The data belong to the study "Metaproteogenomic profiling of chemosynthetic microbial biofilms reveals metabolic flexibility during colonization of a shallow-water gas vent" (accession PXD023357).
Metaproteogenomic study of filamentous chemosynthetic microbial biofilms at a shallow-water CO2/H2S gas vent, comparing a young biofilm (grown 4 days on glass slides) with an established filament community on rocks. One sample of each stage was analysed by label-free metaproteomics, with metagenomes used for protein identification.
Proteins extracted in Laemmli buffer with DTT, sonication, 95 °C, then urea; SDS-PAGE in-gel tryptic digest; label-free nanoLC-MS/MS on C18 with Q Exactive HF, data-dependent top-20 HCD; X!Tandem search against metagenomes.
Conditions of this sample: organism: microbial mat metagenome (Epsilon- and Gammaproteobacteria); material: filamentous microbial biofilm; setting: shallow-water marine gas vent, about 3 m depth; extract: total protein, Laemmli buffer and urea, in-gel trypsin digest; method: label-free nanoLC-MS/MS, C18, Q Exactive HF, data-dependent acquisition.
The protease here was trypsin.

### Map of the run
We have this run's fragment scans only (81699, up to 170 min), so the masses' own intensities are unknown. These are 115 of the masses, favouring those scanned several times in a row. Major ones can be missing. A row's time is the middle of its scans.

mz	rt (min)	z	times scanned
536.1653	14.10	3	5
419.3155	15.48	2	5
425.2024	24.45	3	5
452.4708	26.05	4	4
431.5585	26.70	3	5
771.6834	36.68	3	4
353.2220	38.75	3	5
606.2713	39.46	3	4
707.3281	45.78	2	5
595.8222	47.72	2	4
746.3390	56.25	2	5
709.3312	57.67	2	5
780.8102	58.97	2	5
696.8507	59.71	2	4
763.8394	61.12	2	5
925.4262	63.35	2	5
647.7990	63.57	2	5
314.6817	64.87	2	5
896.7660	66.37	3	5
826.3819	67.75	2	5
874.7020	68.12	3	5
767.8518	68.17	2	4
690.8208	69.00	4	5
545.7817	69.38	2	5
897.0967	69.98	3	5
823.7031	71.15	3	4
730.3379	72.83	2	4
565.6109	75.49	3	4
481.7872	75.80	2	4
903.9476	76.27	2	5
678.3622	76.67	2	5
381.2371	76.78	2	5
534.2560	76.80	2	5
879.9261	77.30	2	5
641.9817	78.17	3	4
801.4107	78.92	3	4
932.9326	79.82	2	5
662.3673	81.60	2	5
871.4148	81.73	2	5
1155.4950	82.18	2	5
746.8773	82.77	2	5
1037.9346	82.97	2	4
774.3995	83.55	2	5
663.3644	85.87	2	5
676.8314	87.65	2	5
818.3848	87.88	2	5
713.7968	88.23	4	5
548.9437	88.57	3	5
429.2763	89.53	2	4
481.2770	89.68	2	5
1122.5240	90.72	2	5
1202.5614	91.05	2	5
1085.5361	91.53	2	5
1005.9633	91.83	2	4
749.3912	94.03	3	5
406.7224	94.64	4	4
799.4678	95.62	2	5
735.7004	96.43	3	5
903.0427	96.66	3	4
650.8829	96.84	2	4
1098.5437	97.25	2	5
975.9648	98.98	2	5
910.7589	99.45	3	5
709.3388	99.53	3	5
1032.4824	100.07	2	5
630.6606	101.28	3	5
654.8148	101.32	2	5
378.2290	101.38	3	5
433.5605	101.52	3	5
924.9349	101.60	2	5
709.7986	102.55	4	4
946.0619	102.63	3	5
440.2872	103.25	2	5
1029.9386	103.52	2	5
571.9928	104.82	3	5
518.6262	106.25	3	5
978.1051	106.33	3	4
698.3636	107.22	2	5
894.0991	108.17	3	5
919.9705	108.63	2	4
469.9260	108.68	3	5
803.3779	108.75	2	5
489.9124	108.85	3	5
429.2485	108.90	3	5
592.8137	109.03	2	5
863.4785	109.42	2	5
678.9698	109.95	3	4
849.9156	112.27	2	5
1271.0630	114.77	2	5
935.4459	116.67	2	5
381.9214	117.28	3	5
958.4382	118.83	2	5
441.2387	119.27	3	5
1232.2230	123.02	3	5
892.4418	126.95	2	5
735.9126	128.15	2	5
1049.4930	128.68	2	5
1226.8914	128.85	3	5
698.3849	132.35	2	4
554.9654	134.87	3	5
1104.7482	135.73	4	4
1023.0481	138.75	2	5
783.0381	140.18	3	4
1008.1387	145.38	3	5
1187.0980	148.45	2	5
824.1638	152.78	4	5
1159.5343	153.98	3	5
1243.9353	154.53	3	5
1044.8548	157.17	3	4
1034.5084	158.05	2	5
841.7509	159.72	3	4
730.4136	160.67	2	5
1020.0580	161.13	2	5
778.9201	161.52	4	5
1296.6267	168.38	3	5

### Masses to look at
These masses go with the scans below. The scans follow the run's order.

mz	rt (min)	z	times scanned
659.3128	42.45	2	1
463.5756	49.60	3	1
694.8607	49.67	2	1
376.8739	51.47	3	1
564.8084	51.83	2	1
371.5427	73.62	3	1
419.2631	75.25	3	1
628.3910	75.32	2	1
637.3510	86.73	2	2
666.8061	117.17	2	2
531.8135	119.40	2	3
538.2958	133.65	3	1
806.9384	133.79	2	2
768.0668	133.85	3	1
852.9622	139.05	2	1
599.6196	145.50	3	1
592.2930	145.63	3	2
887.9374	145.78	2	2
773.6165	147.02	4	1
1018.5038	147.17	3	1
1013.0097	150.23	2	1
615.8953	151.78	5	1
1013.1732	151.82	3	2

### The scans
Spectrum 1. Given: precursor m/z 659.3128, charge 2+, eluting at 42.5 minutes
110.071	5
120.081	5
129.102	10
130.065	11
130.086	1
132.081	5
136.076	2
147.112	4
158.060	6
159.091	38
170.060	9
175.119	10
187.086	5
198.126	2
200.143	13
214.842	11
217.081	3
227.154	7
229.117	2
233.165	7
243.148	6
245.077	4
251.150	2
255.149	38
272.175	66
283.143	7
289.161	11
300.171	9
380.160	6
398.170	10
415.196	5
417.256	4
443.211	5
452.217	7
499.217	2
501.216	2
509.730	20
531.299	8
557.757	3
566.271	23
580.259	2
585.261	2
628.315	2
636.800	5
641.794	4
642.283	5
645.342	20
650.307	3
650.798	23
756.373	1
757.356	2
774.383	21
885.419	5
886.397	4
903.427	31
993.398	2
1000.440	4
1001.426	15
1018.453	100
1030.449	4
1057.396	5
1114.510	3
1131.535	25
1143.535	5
Candidate peptides: unassigned

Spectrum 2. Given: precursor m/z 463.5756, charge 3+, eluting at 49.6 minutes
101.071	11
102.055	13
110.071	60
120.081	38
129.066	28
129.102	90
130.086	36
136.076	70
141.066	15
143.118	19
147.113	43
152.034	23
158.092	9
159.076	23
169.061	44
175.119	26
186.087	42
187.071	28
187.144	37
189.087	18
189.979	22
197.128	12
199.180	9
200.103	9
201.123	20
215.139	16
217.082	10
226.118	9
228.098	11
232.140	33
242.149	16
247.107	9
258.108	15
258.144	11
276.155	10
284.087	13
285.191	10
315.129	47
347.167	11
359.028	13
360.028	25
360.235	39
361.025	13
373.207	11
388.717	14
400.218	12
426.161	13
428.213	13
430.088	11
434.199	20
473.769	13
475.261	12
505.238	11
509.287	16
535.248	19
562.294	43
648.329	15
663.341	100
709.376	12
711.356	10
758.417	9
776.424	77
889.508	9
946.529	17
Candidate peptides: {"GQDAAGIITSDGKR": "high"}
Annotated peaks: 175.12 is y(1), 360.24 is y(3), 475.26 is y(4), 562.29 is y(5), 663.34 is y(6), 776.42 is y(7), 388.72 is y(7)++, 889.51 is y(8), 946.53 is y(9), 473.77 is y(9)++, 509.29 is y(10)++, 186.09 is b(2), 758.42 is y(7)-H2O, 169.06 is b(2)-NH3, 284.09 is b(3)-NH3, 426.16 is b(5)-NH3, 158.09 is a(2), 200.10 is int AAG, 242.15 is int AGI, 258.11 is int DAA, 315.13 is int QDA, 101.07 is Q immonium

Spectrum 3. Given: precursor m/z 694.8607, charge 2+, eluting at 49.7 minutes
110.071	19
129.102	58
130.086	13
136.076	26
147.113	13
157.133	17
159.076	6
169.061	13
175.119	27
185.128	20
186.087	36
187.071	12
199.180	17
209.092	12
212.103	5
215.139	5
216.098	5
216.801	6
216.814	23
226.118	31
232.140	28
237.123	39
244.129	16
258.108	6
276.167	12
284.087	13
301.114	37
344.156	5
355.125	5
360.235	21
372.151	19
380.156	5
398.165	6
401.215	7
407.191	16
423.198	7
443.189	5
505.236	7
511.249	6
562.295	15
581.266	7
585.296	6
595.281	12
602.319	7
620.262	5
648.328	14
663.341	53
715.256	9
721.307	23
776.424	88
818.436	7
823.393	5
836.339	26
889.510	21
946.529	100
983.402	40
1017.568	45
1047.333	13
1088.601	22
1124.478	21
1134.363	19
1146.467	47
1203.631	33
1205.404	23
The same neutral mass as scan 2, in a different charge state and at about the same time. Recurring here: that scan's b(2), y(1), y(3), y(5), y(6), y(7), y(8) and y(9).
Candidate peptides: {"GQDAAGIITSDGKR": "high"}
Annotated peaks: 175.12 is y(1), 360.24 is y(3), 562.30 is y(5), 663.34 is y(6), 776.42 is y(7), 889.51 is y(8), 946.53 is y(9), 1017.57 is y(10), 1088.60 is y(11), 1203.63 is y(12), 602.32 is y(12)++, 186.09 is b(2), 301.11 is b(3), 372.15 is b(4), 443.19 is b(5), 169.06 is b(2)-NH3, 284.09 is b(3)-NH3, 355.13 is b(4)-NH3, 595.28 is b(7)-H2O, 344.16 is a(4), 159.08 is int DA-CO, 187.07 is int DA, 215.14 is int IT, 258.11 is int DAA

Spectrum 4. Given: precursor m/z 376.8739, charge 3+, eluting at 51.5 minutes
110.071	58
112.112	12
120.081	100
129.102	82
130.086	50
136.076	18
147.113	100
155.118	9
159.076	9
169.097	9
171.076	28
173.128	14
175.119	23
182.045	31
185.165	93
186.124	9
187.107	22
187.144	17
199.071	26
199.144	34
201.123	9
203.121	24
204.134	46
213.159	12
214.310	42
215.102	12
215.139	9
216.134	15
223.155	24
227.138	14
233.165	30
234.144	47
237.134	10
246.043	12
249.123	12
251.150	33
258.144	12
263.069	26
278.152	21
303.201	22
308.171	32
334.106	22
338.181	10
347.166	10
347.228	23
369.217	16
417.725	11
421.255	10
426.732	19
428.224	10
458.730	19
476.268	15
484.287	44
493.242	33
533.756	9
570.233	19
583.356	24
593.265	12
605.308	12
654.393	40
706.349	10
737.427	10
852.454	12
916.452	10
Candidate peptides: {"LVDM[Oxidation]AVHISK": "high"}
Annotated peaks: 147.11 is y(1), 234.14 is y(2), 347.23 is y(3), 484.29 is y(4), 583.36 is y(5), 654.39 is y(6), 916.45 is y(8), 458.73 is y(8)++, 213.16 is b(2), 129.10 is y(1)-H2O, 130.09 is y(1)-NH3, 216.13 is y(2)-H2O, 737.43 is y(7)-CH4SO, 852.45 is y(8)-CH4SO, 426.73 is y(8)-CH4SO++, 185.17 is a(2), 308.17 is int AVH, 334.11 is int DM[Oxidation]A, 338.18 is int HIS, 421.26 is int AVHI, 110.07 is H immonium

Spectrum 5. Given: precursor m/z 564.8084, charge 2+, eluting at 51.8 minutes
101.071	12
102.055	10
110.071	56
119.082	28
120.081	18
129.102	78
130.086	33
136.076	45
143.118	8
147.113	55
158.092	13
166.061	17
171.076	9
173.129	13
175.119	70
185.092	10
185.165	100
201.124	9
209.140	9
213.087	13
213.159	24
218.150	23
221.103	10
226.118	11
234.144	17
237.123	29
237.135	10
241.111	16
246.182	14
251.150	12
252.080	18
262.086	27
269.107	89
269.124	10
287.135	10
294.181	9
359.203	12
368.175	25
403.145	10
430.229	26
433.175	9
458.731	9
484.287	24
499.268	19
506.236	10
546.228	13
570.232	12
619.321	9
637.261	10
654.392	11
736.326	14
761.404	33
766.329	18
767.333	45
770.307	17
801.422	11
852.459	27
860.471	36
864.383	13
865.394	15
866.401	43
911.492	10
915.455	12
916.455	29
Same neutral mass as scan 4, at another charge and at about the same time. Shared peaks include scan 4's b(2), y(1), y(2), y(4), y(6), y(8) and y(8)++.
Candidate peptides: {"LVDM[Oxidation]AVHISK": "high"}
Annotated peaks: 147.11 is y(1), 234.14 is y(2), 484.29 is y(4), 654.39 is y(6), 801.42 is y(7), 916.46 is y(8), 458.73 is y(8)++, 213.16 is b(2), 129.10 is y(1)-H2O, 130.09 is y(1)-NH3, 852.46 is y(8)-CH4SO, 185.17 is a(2), 433.18 is int VDM[Oxidation]A, 110.07 is H immonium

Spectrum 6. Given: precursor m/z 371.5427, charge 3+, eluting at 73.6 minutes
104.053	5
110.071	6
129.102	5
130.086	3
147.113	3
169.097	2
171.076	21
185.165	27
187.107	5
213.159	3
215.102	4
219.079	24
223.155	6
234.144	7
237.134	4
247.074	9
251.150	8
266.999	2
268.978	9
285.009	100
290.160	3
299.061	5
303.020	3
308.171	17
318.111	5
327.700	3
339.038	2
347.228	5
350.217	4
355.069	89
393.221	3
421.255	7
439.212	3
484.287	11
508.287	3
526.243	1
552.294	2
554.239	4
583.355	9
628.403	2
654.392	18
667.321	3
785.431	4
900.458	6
Against scan 4, this peptide measures about 15.99 Da lighter. Shared peaks include scan 4's b(2), y(1), y(2), y(3), y(4), y(5) and y(6). Moved by the same mass: that scan's y(8) to 900.46.
Candidate peptides: {"LVDMAVHISK": "high"}
Annotated peaks: 147.11 is y(1), 234.14 is y(2), 347.23 is y(3), 484.29 is y(4), 583.36 is y(5), 654.39 is y(6), 327.70 is y(6)++, 785.43 is y(7), 393.22 is y(7)++, 900.46 is y(8), 213.16 is b(2), 129.10 is y(1)-H2O, 130.09 is y(1)-NH3, 185.17 is a(2), 308.17 is int AVH, 318.11 is int DMA, 350.22 is int VHI, 421.26 is int AVHI, 439.21 is int MAVH, 104.05 is M immonium, 110.07 is H immonium

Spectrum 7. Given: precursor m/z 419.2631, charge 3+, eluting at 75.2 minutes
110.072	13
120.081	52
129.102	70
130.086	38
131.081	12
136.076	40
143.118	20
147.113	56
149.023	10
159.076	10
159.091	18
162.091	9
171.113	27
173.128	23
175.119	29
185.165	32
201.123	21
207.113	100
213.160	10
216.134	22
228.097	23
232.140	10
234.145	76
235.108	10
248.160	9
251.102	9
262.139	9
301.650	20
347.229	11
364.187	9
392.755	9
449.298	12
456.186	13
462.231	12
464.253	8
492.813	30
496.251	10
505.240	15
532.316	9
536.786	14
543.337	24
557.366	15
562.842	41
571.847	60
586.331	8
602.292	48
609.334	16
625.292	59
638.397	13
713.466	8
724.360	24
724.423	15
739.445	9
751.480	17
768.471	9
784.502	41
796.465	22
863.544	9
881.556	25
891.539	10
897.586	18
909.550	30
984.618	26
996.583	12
Candidate peptides: {"LGTSIARPLISK": "high"}
Annotated peaks: 147.11 is y(1), 234.15 is y(2), 347.23 is y(3), 557.37 is y(5), 713.47 is y(6), 784.50 is y(7), 392.76 is y(7)++, 897.59 is y(8), 449.30 is y(8)++, 984.62 is y(9), 492.81 is y(9)++, 543.34 is y(10)++, 571.85 is y(11)++, 171.11 is b(2), 796.47 is b(8), 909.55 is b(9), 129.10 is y(1)-H2O, 130.09 is y(1)-NH3, 216.13 is y(2)-H2O, 562.84 is y(11)-H2O++, 891.54 is b(9)-H2O, 143.12 is a(2), 768.47 is a(8), 881.56 is a(9), 131.08 is int GT-CO, 159.08 is int GT, 173.13 is int SI-CO, 201.12 is int SI

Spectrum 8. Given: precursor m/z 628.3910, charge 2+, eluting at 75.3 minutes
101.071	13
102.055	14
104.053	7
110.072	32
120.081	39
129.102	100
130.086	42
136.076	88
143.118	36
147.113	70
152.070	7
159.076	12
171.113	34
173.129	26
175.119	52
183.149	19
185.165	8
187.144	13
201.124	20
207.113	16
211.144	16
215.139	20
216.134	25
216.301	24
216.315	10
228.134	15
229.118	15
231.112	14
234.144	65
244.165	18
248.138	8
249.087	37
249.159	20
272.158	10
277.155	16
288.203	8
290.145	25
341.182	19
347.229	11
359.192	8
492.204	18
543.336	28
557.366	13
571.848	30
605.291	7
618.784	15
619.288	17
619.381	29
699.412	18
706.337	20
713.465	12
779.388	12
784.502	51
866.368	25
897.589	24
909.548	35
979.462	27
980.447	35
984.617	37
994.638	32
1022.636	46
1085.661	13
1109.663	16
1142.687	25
The same neutral mass as scan 7, at another charge and at about the same time. Shared peaks include that scan's y(3), y(5), y(6), y(7), y(8), y(9), y(10)++ and y(11)++.
Candidate peptides: {"LGTSIARPLISK": "high"}
Annotated peaks: 147.11 is y(1), 234.14 is y(2), 347.23 is y(3), 557.37 is y(5), 713.47 is y(6), 784.50 is y(7), 897.59 is y(8), 984.62 is y(9), 1085.66 is y(10), 543.34 is y(10)++, 1142.69 is y(11), 571.85 is y(11)++, 171.11 is b(2), 272.16 is b(3), 359.19 is b(4), 699.41 is b(7), 909.55 is b(9), 1022.64 is b(10), 1109.66 is b(11), 129.10 is y(1)-H2O, 130.09 is y(1)-NH3, 216.13 is y(2)-H2O, 341.18 is b(4)-H2O, 143.12 is a(2), 244.17 is a(3), 994.64 is a(10), 619.38 is precursor-H2O++, 159.08 is int GT, 173.13 is int SI-CO, 183.15 is int PL-CO, 201.12 is int SI, 211.14 is int PL
Looks chimeric with: QFIC[Carbamidomethyl]TISDDR (2+, m/z 627.79): 175.12 is y(1), 290.15 is y(2), 492.20 is y(4), 605.29 is y(5), 706.34 is y(6), 866.37 is y(7)

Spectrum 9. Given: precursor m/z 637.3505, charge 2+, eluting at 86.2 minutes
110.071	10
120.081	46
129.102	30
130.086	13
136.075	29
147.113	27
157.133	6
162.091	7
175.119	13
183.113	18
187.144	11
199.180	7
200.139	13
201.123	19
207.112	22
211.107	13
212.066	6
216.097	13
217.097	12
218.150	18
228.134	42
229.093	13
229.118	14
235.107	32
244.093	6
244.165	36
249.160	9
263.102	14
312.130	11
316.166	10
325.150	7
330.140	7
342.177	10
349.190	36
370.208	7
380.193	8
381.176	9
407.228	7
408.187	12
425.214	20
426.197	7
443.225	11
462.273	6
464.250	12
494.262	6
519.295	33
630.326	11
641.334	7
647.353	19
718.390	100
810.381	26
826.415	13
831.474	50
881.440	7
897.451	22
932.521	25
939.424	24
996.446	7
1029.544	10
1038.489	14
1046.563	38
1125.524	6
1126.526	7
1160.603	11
Candidate peptides: {"INNTIAQGIMAK": "high"}
Annotated peaks: 147.11 is y(1), 218.15 is y(2), 349.19 is y(3), 462.27 is y(4), 519.30 is y(5), 647.35 is y(6), 718.39 is y(7), 831.47 is y(8), 932.52 is y(9), 1046.56 is y(10), 1160.60 is y(11), 228.13 is b(2), 342.18 is b(3), 443.23 is b(4), 129.10 is y(1)-H2O, 130.09 is y(1)-NH3, 201.12 is y(2)-NH3, 630.33 is y(6)-NH3, 1029.54 is y(10)-NH3, 211.11 is b(2)-NH3, 325.15 is b(3)-NH3, 425.21 is b(4)-H2O, 426.20 is b(4)-NH3, 200.14 is a(2), 216.10 is int NT, 229.09 is int NN, 312.13 is int NNT-H2O, 316.17 is int IMA, 330.14 is int NNT, 370.21 is int IAQG

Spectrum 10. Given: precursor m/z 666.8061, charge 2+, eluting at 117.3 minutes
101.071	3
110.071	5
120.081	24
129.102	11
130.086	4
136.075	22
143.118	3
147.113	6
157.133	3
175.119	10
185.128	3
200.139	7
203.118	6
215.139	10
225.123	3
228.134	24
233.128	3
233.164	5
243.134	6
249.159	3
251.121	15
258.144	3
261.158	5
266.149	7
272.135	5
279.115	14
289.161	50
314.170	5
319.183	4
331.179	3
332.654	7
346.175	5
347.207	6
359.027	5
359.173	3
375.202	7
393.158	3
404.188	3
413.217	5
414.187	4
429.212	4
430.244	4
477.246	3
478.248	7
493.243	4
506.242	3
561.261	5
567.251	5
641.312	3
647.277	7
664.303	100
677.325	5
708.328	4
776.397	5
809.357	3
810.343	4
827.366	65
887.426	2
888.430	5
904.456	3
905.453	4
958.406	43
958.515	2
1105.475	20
Candidate peptides: {"GGIFMYPYDNR": "high"}
Annotated peaks: 175.12 is y(1), 289.16 is y(2), 404.19 is y(3), 567.25 is y(4), 664.30 is y(5), 332.65 is y(5)++, 827.37 is y(6), 414.19 is y(6)++, 958.41 is y(7), 1105.48 is y(8), 228.13 is b(3), 375.20 is b(4), 506.24 is b(5), 272.14 is y(2)-NH3, 647.28 is y(5)-NH3, 809.36 is y(6)-H2O, 810.34 is y(6)-NH3, 200.14 is a(3), 347.21 is a(4), 478.25 is a(5), 233.16 is int IF-CO, 251.12 is int FM-CO, 261.16 is int IF, 279.12 is int FM, 120.08 is F immonium, 136.08 is Y immonium

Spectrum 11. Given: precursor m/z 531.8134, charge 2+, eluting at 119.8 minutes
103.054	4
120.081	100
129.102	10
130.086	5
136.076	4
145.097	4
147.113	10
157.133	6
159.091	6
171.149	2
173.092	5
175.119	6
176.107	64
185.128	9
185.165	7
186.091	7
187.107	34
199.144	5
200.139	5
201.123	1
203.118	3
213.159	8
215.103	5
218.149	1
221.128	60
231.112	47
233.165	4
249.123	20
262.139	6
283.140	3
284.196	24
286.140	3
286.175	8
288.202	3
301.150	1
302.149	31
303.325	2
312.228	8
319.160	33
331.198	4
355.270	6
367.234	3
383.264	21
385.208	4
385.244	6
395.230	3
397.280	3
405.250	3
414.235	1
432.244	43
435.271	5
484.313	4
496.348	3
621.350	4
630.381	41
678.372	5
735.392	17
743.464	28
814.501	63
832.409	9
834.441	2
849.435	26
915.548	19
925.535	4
Candidate peptides: {"FTALVVIGDK": "high"}
Annotated peaks: 147.11 is y(1), 262.14 is y(2), 319.16 is y(3), 432.24 is y(4), 630.38 is y(6), 743.46 is y(7), 814.50 is y(8), 915.55 is y(9), 249.12 is b(2), 129.10 is y(1)-H2O, 130.09 is y(1)-NH3, 301.15 is y(3)-H2O, 414.24 is y(4)-H2O, 231.11 is b(2)-H2O, 302.15 is b(3)-H2O, 221.13 is a(2), 145.10 is int TA-CO, 157.13 is int AL-CO, 171.15 is int VV-CO, 173.09 is int TA, 185.13 is int AL, 185.17 is int LV-CO, 199.14 is int VV, 213.16 is int LV, 284.20 is int ALV, 286.14 is int IGD, 286.18 is int TAL, 312.23 is int LVV, 383.26 is int ALVV, 385.21 is int VIGD, 385.24 is int TALV, 120.08 is F immonium

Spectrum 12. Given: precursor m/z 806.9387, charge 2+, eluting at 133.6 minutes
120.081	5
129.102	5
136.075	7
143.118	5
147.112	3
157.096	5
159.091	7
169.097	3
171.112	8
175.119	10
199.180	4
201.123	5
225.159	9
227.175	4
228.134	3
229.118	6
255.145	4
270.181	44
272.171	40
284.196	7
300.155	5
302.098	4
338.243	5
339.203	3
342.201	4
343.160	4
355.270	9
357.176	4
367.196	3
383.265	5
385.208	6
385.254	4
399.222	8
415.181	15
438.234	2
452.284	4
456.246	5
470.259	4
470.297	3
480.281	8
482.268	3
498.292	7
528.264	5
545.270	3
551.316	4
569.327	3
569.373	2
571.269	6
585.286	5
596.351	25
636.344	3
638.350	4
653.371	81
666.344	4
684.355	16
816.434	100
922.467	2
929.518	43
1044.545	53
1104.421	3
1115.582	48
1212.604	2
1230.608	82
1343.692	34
Candidate peptides: {"VGILDADIYGPNIPR": "medium", "VGLLDADIYGPNIPR": "very low"}
Mass alone cannot separate the I and L versions.
Annotated peaks under the best match: 175.12 is y(1), 272.17 is y(2), 385.25 is y(3), 596.35 is y(5), 653.37 is y(6), 816.43 is y(7), 929.52 is y(8), 1044.55 is y(9), 1115.58 is y(10), 1230.61 is y(11), 1343.69 is y(12), 157.10 is b(2), 270.18 is b(3), 383.27 is b(4), 498.29 is b(5), 569.33 is b(6), 684.36 is b(7), 255.15 is y(2)-NH3, 482.27 is y(4)-NH3, 636.34 is y(6)-NH3, 1212.60 is y(11)-H2O, 480.28 is b(5)-H2O, 551.32 is b(6)-H2O, 666.34 is b(7)-H2O, 129.10 is a(2), 355.27 is a(4), 470.30 is a(5), 143.12 is int GI-CO, 171.11 is int GI, 199.18 is int IL-CO, 201.12 is int LD-CO, 227.18 is int IL, 228.13 is int NI, 229.12 is int LD, 284.20 is int GIL, 300.16 is int LDA, 302.10 is int DAD, 342.20 is int ILD, 399.22 is int GILD, 415.18 is int LDAD, 136.08 is Y immonium

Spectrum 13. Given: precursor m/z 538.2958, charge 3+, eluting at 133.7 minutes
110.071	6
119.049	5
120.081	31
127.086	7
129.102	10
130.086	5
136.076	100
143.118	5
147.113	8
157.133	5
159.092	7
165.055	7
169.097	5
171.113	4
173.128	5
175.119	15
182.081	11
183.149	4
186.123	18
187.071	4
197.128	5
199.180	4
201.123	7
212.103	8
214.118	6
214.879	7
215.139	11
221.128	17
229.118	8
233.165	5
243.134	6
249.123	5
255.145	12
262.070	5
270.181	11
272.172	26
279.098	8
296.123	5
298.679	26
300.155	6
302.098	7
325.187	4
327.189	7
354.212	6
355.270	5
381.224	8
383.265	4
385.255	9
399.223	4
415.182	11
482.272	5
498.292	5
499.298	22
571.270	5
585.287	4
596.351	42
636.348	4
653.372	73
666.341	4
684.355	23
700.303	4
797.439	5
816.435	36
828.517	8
Candidate peptides: {"VGILDADIYGPNIPR": "medium", "VGLLDADIYGPNIPR": "very low"}
Mass alone cannot separate the I and L versions.
Annotated peaks under the best match: 175.12 is y(1), 272.17 is y(2), 385.26 is y(3), 499.30 is y(4), 596.35 is y(5), 298.68 is y(5)++, 653.37 is y(6), 327.19 is y(6)++, 816.44 is y(7), 270.18 is b(3), 383.27 is b(4), 498.29 is b(5), 684.36 is b(7), 797.44 is b(8), 255.15 is y(2)-NH3, 482.27 is y(4)-NH3, 636.35 is y(6)-NH3, 666.34 is b(7)-H2O, 129.10 is a(2), 355.27 is a(4), 143.12 is int GI-CO, 171.11 is int GI, 187.07 is int DA, 201.12 is int LD-CO, 212.10 is int PN, 229.12 is int LD, 300.16 is int LDA, 302.10 is int DAD, 325.19 is int PNI, 399.22 is int GILD, 415.18 is int LDAD, 136.08 is Y immonium

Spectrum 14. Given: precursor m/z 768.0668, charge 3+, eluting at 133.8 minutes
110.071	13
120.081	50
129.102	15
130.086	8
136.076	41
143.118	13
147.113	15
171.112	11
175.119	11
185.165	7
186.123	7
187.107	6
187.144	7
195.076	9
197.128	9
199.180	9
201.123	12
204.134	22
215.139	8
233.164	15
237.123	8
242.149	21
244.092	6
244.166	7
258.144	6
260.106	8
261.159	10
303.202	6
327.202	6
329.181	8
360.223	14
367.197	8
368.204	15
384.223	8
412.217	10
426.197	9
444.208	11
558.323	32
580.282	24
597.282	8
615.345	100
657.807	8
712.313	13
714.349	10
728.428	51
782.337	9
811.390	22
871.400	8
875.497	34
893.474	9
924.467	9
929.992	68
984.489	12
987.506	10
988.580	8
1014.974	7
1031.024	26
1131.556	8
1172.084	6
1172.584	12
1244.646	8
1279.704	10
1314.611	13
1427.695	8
Candidate peptides: {"AGLSDPNRPN[Deamidated]GSFLFLGPTGVGK": "fairly high", "AGLSDPN[Deamidated]RPNGSFLFLGPTGVGK": "very low"}
The fragments leave the site open.
Annotated peaks under the best match: 147.11 is y(1), 204.13 is y(2), 303.20 is y(3), 360.22 is y(4), 558.32 is y(6), 615.35 is y(7), 728.43 is y(8), 875.50 is y(9), 988.58 is y(10), 1279.70 is y(13), 929.99 is y(18)++, 987.51 is y(19)++, 1031.02 is y(20)++, 242.15 is b(3), 329.18 is b(4), 444.21 is b(5), 1314.61 is b(13), 657.81 is b(13)++, 1427.70 is b(14), 714.35 is b(14)++, 129.10 is y(1)-H2O, 130.09 is y(1)-NH3, 186.12 is y(2)-H2O, 187.11 is y(2)-NH3, 426.20 is b(5)-H2O, 143.12 is int GL-CO, 171.11 is int GL, 201.12 is int LS, 233.16 is int FL-CO, 258.14 is int GLS, 261.16 is int FL, 368.20 is int PNR, 412.22 is int PTGVG, 580.28 is int PNRPN[Deamidated], 120.08 is F immonium

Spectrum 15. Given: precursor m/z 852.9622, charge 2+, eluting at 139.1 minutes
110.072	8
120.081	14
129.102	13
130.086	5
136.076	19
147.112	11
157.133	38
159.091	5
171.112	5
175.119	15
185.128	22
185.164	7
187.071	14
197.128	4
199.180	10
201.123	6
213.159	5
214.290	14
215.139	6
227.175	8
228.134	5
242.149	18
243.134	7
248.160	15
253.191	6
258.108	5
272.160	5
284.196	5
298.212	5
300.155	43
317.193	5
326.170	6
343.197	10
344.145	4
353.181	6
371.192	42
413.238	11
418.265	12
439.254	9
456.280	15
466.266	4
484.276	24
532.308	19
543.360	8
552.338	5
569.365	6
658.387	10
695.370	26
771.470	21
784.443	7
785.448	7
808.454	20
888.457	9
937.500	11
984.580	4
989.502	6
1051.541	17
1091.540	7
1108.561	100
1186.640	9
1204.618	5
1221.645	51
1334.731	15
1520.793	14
Candidate peptides: {"AIGELLGNELYNGLTK": "high"}
Annotated peaks: 147.11 is y(1), 248.16 is y(2), 418.27 is y(4), 532.31 is y(5), 695.37 is y(6), 808.45 is y(7), 937.50 is y(8), 1051.54 is y(9), 1108.56 is y(10), 1221.65 is y(11), 1334.73 is y(12), 1520.79 is y(14), 185.13 is b(2), 242.15 is b(3), 371.19 is b(4), 484.28 is b(5), 129.10 is y(1)-H2O, 130.09 is y(1)-NH3, 1091.54 is y(10)-NH3, 1204.62 is y(11)-NH3, 353.18 is b(4)-H2O, 466.27 is b(5)-H2O, 157.13 is a(2), 343.20 is a(4), 456.28 is a(5), 171.11 is int IG, 187.07 is int GE, 197.13 is int LT-H2O, 199.18 is int LL-CO, 215.14 is int LT, 227.18 is int LL, 243.13 is int EL, 272.16 is int GLT, 284.20 is int LLG, 300.16 is int IGE, 413.24 is int IGEL, 136.08 is Y immonium

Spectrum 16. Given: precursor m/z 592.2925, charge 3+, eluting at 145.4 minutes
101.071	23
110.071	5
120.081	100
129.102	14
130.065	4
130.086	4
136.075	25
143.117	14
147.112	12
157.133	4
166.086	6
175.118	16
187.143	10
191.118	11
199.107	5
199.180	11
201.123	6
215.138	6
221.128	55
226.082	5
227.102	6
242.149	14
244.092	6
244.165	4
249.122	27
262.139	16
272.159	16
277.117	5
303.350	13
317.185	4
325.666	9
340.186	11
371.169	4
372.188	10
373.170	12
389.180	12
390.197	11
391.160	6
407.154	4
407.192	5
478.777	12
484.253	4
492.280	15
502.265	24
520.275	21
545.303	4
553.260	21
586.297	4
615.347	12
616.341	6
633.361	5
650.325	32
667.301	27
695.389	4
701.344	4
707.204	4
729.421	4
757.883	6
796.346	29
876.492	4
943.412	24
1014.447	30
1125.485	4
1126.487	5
Candidate peptides: {"TFTGIIQAFENYQDK": "high"}
Annotated peaks: 147.11 is y(1), 262.14 is y(2), 390.20 is y(3), 553.26 is y(4), 667.30 is y(5), 796.35 is y(6), 943.41 is y(7), 1014.45 is y(8), 249.12 is b(2), 407.19 is b(4), 520.28 is b(5), 633.36 is b(6), 129.10 is y(1)-H2O, 130.09 is y(1)-NH3, 372.19 is y(3)-H2O, 373.17 is y(3)-NH3, 1125.49 is y(9)-NH3, 389.18 is b(4)-H2O, 502.27 is b(5)-H2O, 615.35 is b(6)-H2O, 221.13 is a(2), 492.28 is a(5), 226.08 is int EN-H2O, 242.15 is int IQ, 244.09 is int EN, 272.16 is int TGI, 277.12 is int FE, 391.16 is int FEN, 407.15 is int ENY, 101.07 is Q immonium, 120.08 is F immonium, 136.08 is Y immonium, 1126.49 is y(9)-NH3 iso1

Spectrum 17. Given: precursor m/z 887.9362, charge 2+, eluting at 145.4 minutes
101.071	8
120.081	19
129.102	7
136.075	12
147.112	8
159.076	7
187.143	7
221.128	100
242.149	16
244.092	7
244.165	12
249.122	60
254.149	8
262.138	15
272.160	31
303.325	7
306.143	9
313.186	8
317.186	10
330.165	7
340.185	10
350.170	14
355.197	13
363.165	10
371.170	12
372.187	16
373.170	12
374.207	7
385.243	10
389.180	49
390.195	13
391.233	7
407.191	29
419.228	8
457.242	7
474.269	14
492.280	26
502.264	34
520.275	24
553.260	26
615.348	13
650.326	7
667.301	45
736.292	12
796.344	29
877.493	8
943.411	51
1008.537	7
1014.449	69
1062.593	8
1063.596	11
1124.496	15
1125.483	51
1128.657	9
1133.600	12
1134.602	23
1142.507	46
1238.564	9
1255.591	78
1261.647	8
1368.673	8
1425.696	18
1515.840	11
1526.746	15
The same neutral mass as scan 16, in a different charge state and at about the same time. Recurring here: scan 16's y(1), y(2), y(3), y(4), y(5), y(6), y(7) and y(8).
Candidate peptides: {"TFTGIIQAFENYQDK": "high"}
Annotated peaks: 147.11 is y(1), 262.14 is y(2), 390.20 is y(3), 553.26 is y(4), 667.30 is y(5), 796.34 is y(6), 943.41 is y(7), 1014.45 is y(8), 1142.51 is y(9), 1255.59 is y(10), 1368.67 is y(11), 1425.70 is y(12), 1526.75 is y(13), 249.12 is b(2), 350.17 is b(3), 407.19 is b(4), 520.28 is b(5), 129.10 is y(1)-H2O, 372.19 is y(3)-H2O, 373.17 is y(3)-NH3, 1124.50 is y(9)-H2O, 1125.48 is y(9)-NH3, 1238.56 is y(10)-NH3, 389.18 is b(4)-H2O, 502.26 is b(5)-H2O, 615.35 is b(6)-H2O, 221.13 is a(2), 492.28 is a(5), 159.08 is int TG, 242.15 is int IQ, 244.09 is int EN, 254.15 is int TGI-H2O, 272.16 is int TGI, 306.14 is int FTG, 313.19 is int IQA, 385.24 is int TGII, 419.23 is int FTGI, 101.07 is Q immonium, 120.08 is F immonium, 136.08 is Y immonium

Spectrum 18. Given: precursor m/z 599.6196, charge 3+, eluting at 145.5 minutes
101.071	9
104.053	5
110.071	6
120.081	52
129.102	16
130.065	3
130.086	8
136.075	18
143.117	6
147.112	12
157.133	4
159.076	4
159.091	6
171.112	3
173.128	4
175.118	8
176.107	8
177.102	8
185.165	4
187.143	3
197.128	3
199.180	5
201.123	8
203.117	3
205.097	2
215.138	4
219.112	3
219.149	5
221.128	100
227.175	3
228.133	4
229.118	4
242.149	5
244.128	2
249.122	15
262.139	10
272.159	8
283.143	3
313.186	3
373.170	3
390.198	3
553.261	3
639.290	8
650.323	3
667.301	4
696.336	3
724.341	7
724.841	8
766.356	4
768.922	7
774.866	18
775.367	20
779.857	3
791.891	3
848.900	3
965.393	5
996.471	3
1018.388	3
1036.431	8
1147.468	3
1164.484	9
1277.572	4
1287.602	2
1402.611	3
Compared with scan 17, this peptide measures about 21.98 Da heavier. Shared peaks include that scan's b(2), y(1), y(2), y(3), y(4) and y(5). Moved by the same mass: that scan's y(7) to 965.39, y(8) to 1036.43, y(9) to 1164.48, y(10) to 1277.57.
Candidate peptides: {"TFTGIIQAFENYQDK with a sodium ion in place of a proton (+21.982 Da); the site is not settled": "fairly high"}
Annotated peaks: 147.11 is y(1), 262.14 is y(2), 390.20 is y(3), 553.26 is y(4), 667.30 is y(5), 965.39 is y(7), 1036.43 is y(8), 1164.48 is y(9), 1277.57 is y(10), 639.29 is y(10)++, 724.34 is y(12)++, 774.87 is y(13)++, 249.12 is b(2), 129.10 is y(1)-H2O, 130.09 is y(1)-NH3, 244.13 is y(2)-H2O, 373.17 is y(3)-NH3, 1147.47 is y(9)-NH3, 766.36 is y(13)-NH3++, 221.13 is a(2), 143.12 is int GI-CO, 159.08 is int TG, 171.11 is int GI, 199.18 is int II-CO, 219.11 is int AF, 227.18 is int II, 242.15 is int IQ, 272.16 is int TGI, 313.19 is int IQA, 101.07 is Q immonium, 120.08 is F immonium, 136.08 is Y immonium, 724.84 is y(12)++ iso1, 775.37 is y(13)++ iso1

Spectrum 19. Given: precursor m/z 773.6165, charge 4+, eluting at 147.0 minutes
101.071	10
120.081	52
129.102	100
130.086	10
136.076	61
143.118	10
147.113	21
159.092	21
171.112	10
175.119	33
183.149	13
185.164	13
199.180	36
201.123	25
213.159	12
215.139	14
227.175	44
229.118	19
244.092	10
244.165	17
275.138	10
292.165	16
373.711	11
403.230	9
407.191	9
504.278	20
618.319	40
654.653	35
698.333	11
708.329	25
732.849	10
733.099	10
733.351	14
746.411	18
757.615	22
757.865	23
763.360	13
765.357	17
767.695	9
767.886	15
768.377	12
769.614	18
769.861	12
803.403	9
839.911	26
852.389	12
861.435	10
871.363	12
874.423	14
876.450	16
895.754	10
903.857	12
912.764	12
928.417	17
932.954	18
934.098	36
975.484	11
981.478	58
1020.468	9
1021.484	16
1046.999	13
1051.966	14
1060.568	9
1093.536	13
Candidate peptides: {"YKDLQDIIAILGM[Oxidation]DELSEEDKNTVER with a calcium ion in place of two protons (+37.947 Da) (unlocalised)": "fairly high"}
Annotated peaks: 175.12 is y(1), 403.23 is y(3), 504.28 is y(4), 618.32 is y(5), 746.41 is y(6), 373.71 is y(6)++, 861.44 is y(7), 1051.97 is y(18)++, 895.75 is y(23)+++, 934.10 is y(24)+++, 732.85 is y(25)++++, 292.17 is b(2), 407.19 is b(3), 763.36 is b(6), 876.45 is b(7), 1060.57 is b(9), 803.40 is b(14)++, 275.14 is b(2)-NH3, 757.62 is precursor-CH4SO++++, 101.07 is Q immonium, 136.08 is Y immonium, 733.10 is y(25)++++ iso1, 733.35 is y(25)++++ iso2, 757.87 is precursor-CH4SO++++ iso1

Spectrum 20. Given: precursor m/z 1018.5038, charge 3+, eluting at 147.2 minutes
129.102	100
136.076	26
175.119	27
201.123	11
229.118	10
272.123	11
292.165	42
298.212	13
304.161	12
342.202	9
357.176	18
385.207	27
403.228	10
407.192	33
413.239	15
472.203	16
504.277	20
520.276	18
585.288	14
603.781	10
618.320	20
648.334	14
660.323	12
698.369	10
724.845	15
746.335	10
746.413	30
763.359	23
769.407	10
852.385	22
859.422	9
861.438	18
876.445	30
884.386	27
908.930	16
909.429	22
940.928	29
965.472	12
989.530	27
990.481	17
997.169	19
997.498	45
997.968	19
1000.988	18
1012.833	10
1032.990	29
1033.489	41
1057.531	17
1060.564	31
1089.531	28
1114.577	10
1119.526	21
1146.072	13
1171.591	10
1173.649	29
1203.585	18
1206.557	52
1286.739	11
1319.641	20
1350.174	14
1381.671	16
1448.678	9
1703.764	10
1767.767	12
Compared with scan 19, this peptide measures about 37.95 Da lighter. Shared peaks include that scan's b(7), b(9), y(1), y(3), y(4), y(5), y(6) and y(7). Moved by the same mass, divided by the ion's charge: that scan's y(18)++ to 1032.99.
Candidate peptides: {"YKDLQDIIAILGM[Oxidation]DELSEEDKNTVER": "high"}
Annotated peaks: 175.12 is y(1), 304.16 is y(2), 403.23 is y(3), 504.28 is y(4), 618.32 is y(5), 746.41 is y(6), 861.44 is y(7), 990.48 is y(8), 1119.53 is y(9), 1206.56 is y(10), 603.78 is y(10)++, 1319.64 is y(11), 660.32 is y(11)++, 1448.68 is y(12), 724.85 is y(12)++, 1767.77 is y(15), 884.39 is y(15)++, 940.93 is y(16)++, 1032.99 is y(18)++, 1089.53 is y(19)++, 1146.07 is y(20)++, 1203.59 is y(21)++, 1381.67 is y(24)++, 292.17 is b(2), 407.19 is b(3), 520.28 is b(4), 648.33 is b(5), 763.36 is b(6), 876.45 is b(7), 989.53 is b(8), 1060.56 is b(9), 1173.65 is b(10), 1286.74 is b(11), 1703.76 is y(15)-CH4SO, 852.39 is y(15)-CH4SO++, 908.93 is y(16)-CH4SO++, 1000.99 is y(18)-CH4SO++, 1057.53 is y(19)-CH4SO++, 1171.59 is y(21)-CH4SO++, 746.34 is b(6)-NH3, 859.42 is b(7)-NH3, 997.17 is precursor-CH4SO+++, 1012.83 is precursor-NH3+++, 201.12 is int LS, 229.12 is int DL, 298.21 is int IIA, 342.20 is int DII, 357.18 is int DLQ, 413.24 is int DIIA, 472.20 is int DLQD, 136.08 is Y immonium, 909.43 is y(16)-CH4SO++ iso1, 997.50 is precursor-CH4SO+++ iso1, 1033.49 is y(18)++ iso1

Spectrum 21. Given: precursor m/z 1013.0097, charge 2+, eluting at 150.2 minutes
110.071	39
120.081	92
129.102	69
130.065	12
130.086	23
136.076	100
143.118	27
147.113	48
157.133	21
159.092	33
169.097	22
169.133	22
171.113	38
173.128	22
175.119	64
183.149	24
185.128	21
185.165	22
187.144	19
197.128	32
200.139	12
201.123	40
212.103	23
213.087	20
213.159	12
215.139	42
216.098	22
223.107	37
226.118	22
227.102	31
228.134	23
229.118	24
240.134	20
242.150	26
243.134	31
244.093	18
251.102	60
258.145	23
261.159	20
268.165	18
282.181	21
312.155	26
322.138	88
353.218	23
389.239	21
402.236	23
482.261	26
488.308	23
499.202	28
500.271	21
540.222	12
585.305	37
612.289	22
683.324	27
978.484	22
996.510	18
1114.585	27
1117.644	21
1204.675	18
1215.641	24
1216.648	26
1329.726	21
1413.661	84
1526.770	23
Candidate peptides: {"SYAIDM[Oxidation]LDEAAVLEVIEK": "fairly high"}
Annotated peaks: 147.11 is y(1), 389.24 is y(3), 488.31 is y(4), 1215.64 is y(11), 251.10 is b(2), 322.14 is b(3), 129.10 is y(1)-H2O, 130.09 is y(1)-NH3, 258.15 is y(2)-H2O, 223.11 is a(2), 242.15 is int AAV, 136.08 is Y immonium, 1216.65 is y(11) iso1

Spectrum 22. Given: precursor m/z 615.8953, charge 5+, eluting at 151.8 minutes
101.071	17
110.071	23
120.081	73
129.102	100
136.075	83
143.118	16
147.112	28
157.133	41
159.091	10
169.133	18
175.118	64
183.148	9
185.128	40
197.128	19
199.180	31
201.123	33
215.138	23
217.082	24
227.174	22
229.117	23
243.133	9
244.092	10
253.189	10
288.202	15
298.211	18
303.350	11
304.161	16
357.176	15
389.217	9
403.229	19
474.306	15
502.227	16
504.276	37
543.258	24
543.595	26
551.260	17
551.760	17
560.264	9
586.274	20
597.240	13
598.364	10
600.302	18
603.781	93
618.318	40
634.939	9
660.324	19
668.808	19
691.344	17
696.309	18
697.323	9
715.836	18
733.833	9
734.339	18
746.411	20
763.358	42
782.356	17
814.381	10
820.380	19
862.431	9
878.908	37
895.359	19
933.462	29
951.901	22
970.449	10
Candidate peptides: unassigned

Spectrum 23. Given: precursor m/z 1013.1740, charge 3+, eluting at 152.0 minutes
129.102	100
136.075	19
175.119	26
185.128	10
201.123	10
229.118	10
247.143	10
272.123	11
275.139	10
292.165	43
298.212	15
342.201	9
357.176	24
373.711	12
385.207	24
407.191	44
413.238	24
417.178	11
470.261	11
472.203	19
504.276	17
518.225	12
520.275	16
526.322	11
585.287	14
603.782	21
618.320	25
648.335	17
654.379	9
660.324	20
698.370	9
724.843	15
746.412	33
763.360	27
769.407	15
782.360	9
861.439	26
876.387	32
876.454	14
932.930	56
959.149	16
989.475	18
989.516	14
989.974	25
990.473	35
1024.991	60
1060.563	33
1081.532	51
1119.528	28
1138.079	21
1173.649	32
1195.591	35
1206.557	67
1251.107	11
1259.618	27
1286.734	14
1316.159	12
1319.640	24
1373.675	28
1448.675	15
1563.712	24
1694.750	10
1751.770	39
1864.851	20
Relative to scan 20, this peptide measures about 15.99 Da lighter. Shared peaks include that scan's y(8), y(9), y(10), y(10)++, y(11), y(11)++, y(12) and y(12)++. Shifted by that mass, divided by the ion's charge: that scan's y(15) to 1751.77, y(15)++ to 876.39, y(16)++ to 932.93, y(18)++ to 1024.99, y(19)++ to 1081.53.
Candidate peptides: {"YKDLQDIIAILGMDELSEEDKNTVER": "high"}
Annotated peaks: 175.12 is y(1), 504.28 is y(4), 618.32 is y(5), 746.41 is y(6), 373.71 is y(6)++, 861.44 is y(7), 990.47 is y(8), 1119.53 is y(9), 1206.56 is y(10), 603.78 is y(10)++, 1319.64 is y(11), 660.32 is y(11)++, 1448.68 is y(12), 724.84 is y(12)++, 1563.71 is y(13), 782.36 is y(13)++, 1694.75 is y(14), 1751.77 is y(15), 876.39 is y(15)++, 1864.85 is y(16), 932.93 is y(16)++, 989.48 is y(17)++, 1024.99 is y(18)++, 1081.53 is y(19)++, 1138.08 is y(20)++, 1195.59 is y(21)++, 1259.62 is y(22)++, 1316.16 is y(23)++, 1373.68 is y(24)++, 292.17 is b(2), 407.19 is b(3), 520.28 is b(4), 648.34 is b(5), 763.36 is b(6), 1060.56 is b(9), 1173.65 is b(10), 1286.73 is b(11), 1251.11 is y(22)-NH3++, 275.14 is b(2)-NH3, 185.13 is int IA, 201.12 is int LS, 229.12 is int DL, 298.21 is int IIA, 342.20 is int DII, 357.18 is int DLQ, 413.24 is int DIIA, 417.18 is int LGMD, 470.26 is int LQDI, 472.20 is int DLQD, 136.08 is Y immonium, 989.97 is y(17)++ iso1

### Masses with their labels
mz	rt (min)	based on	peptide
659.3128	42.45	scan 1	unknown
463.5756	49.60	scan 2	GQDAAGIITSDGKR
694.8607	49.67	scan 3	GQDAAGIITSDGKR
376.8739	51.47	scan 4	LVDM[Oxidation]AVHISK
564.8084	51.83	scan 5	LVDM[Oxidation]AVHISK
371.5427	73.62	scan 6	LVDMAVHISK
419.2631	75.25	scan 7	LGTSIARPLISK
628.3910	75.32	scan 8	LGTSIARPLISK
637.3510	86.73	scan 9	INNTIAQGIMAK
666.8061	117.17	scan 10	GGIFMYPYDNR
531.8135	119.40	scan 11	FTALVVIGDK
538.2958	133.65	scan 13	VGILDADIYGPNIPR (I or L uncertain)
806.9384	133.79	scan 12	VGILDADIYGPNIPR (I or L uncertain)
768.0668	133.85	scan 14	AGLSDPNRPN[Deamidated]GSFLFLGPTGVGK (site uncertain)
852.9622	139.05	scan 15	AIGELLGNELYNGLTK
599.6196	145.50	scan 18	TFTGIIQAFENYQDK with a sodium ion in place of a proton (+21.982 Da); the site is not settled
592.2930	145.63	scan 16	TFTGIIQAFENYQDK
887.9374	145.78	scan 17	TFTGIIQAFENYQDK
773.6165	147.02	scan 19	YKDLQDIIAILGM[Oxidation]DELSEEDKNTVER + a calcium ion in place of two protons (+37.947 Da) (site open)
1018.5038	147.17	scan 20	YKDLQDIIAILGM[Oxidation]DELSEEDKNTVER
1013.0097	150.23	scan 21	SYAIDM[Oxidation]LDEAAVLEVIEK
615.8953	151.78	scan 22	unknown
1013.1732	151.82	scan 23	YKDLQDIIAILGMDELSEEDKNTVER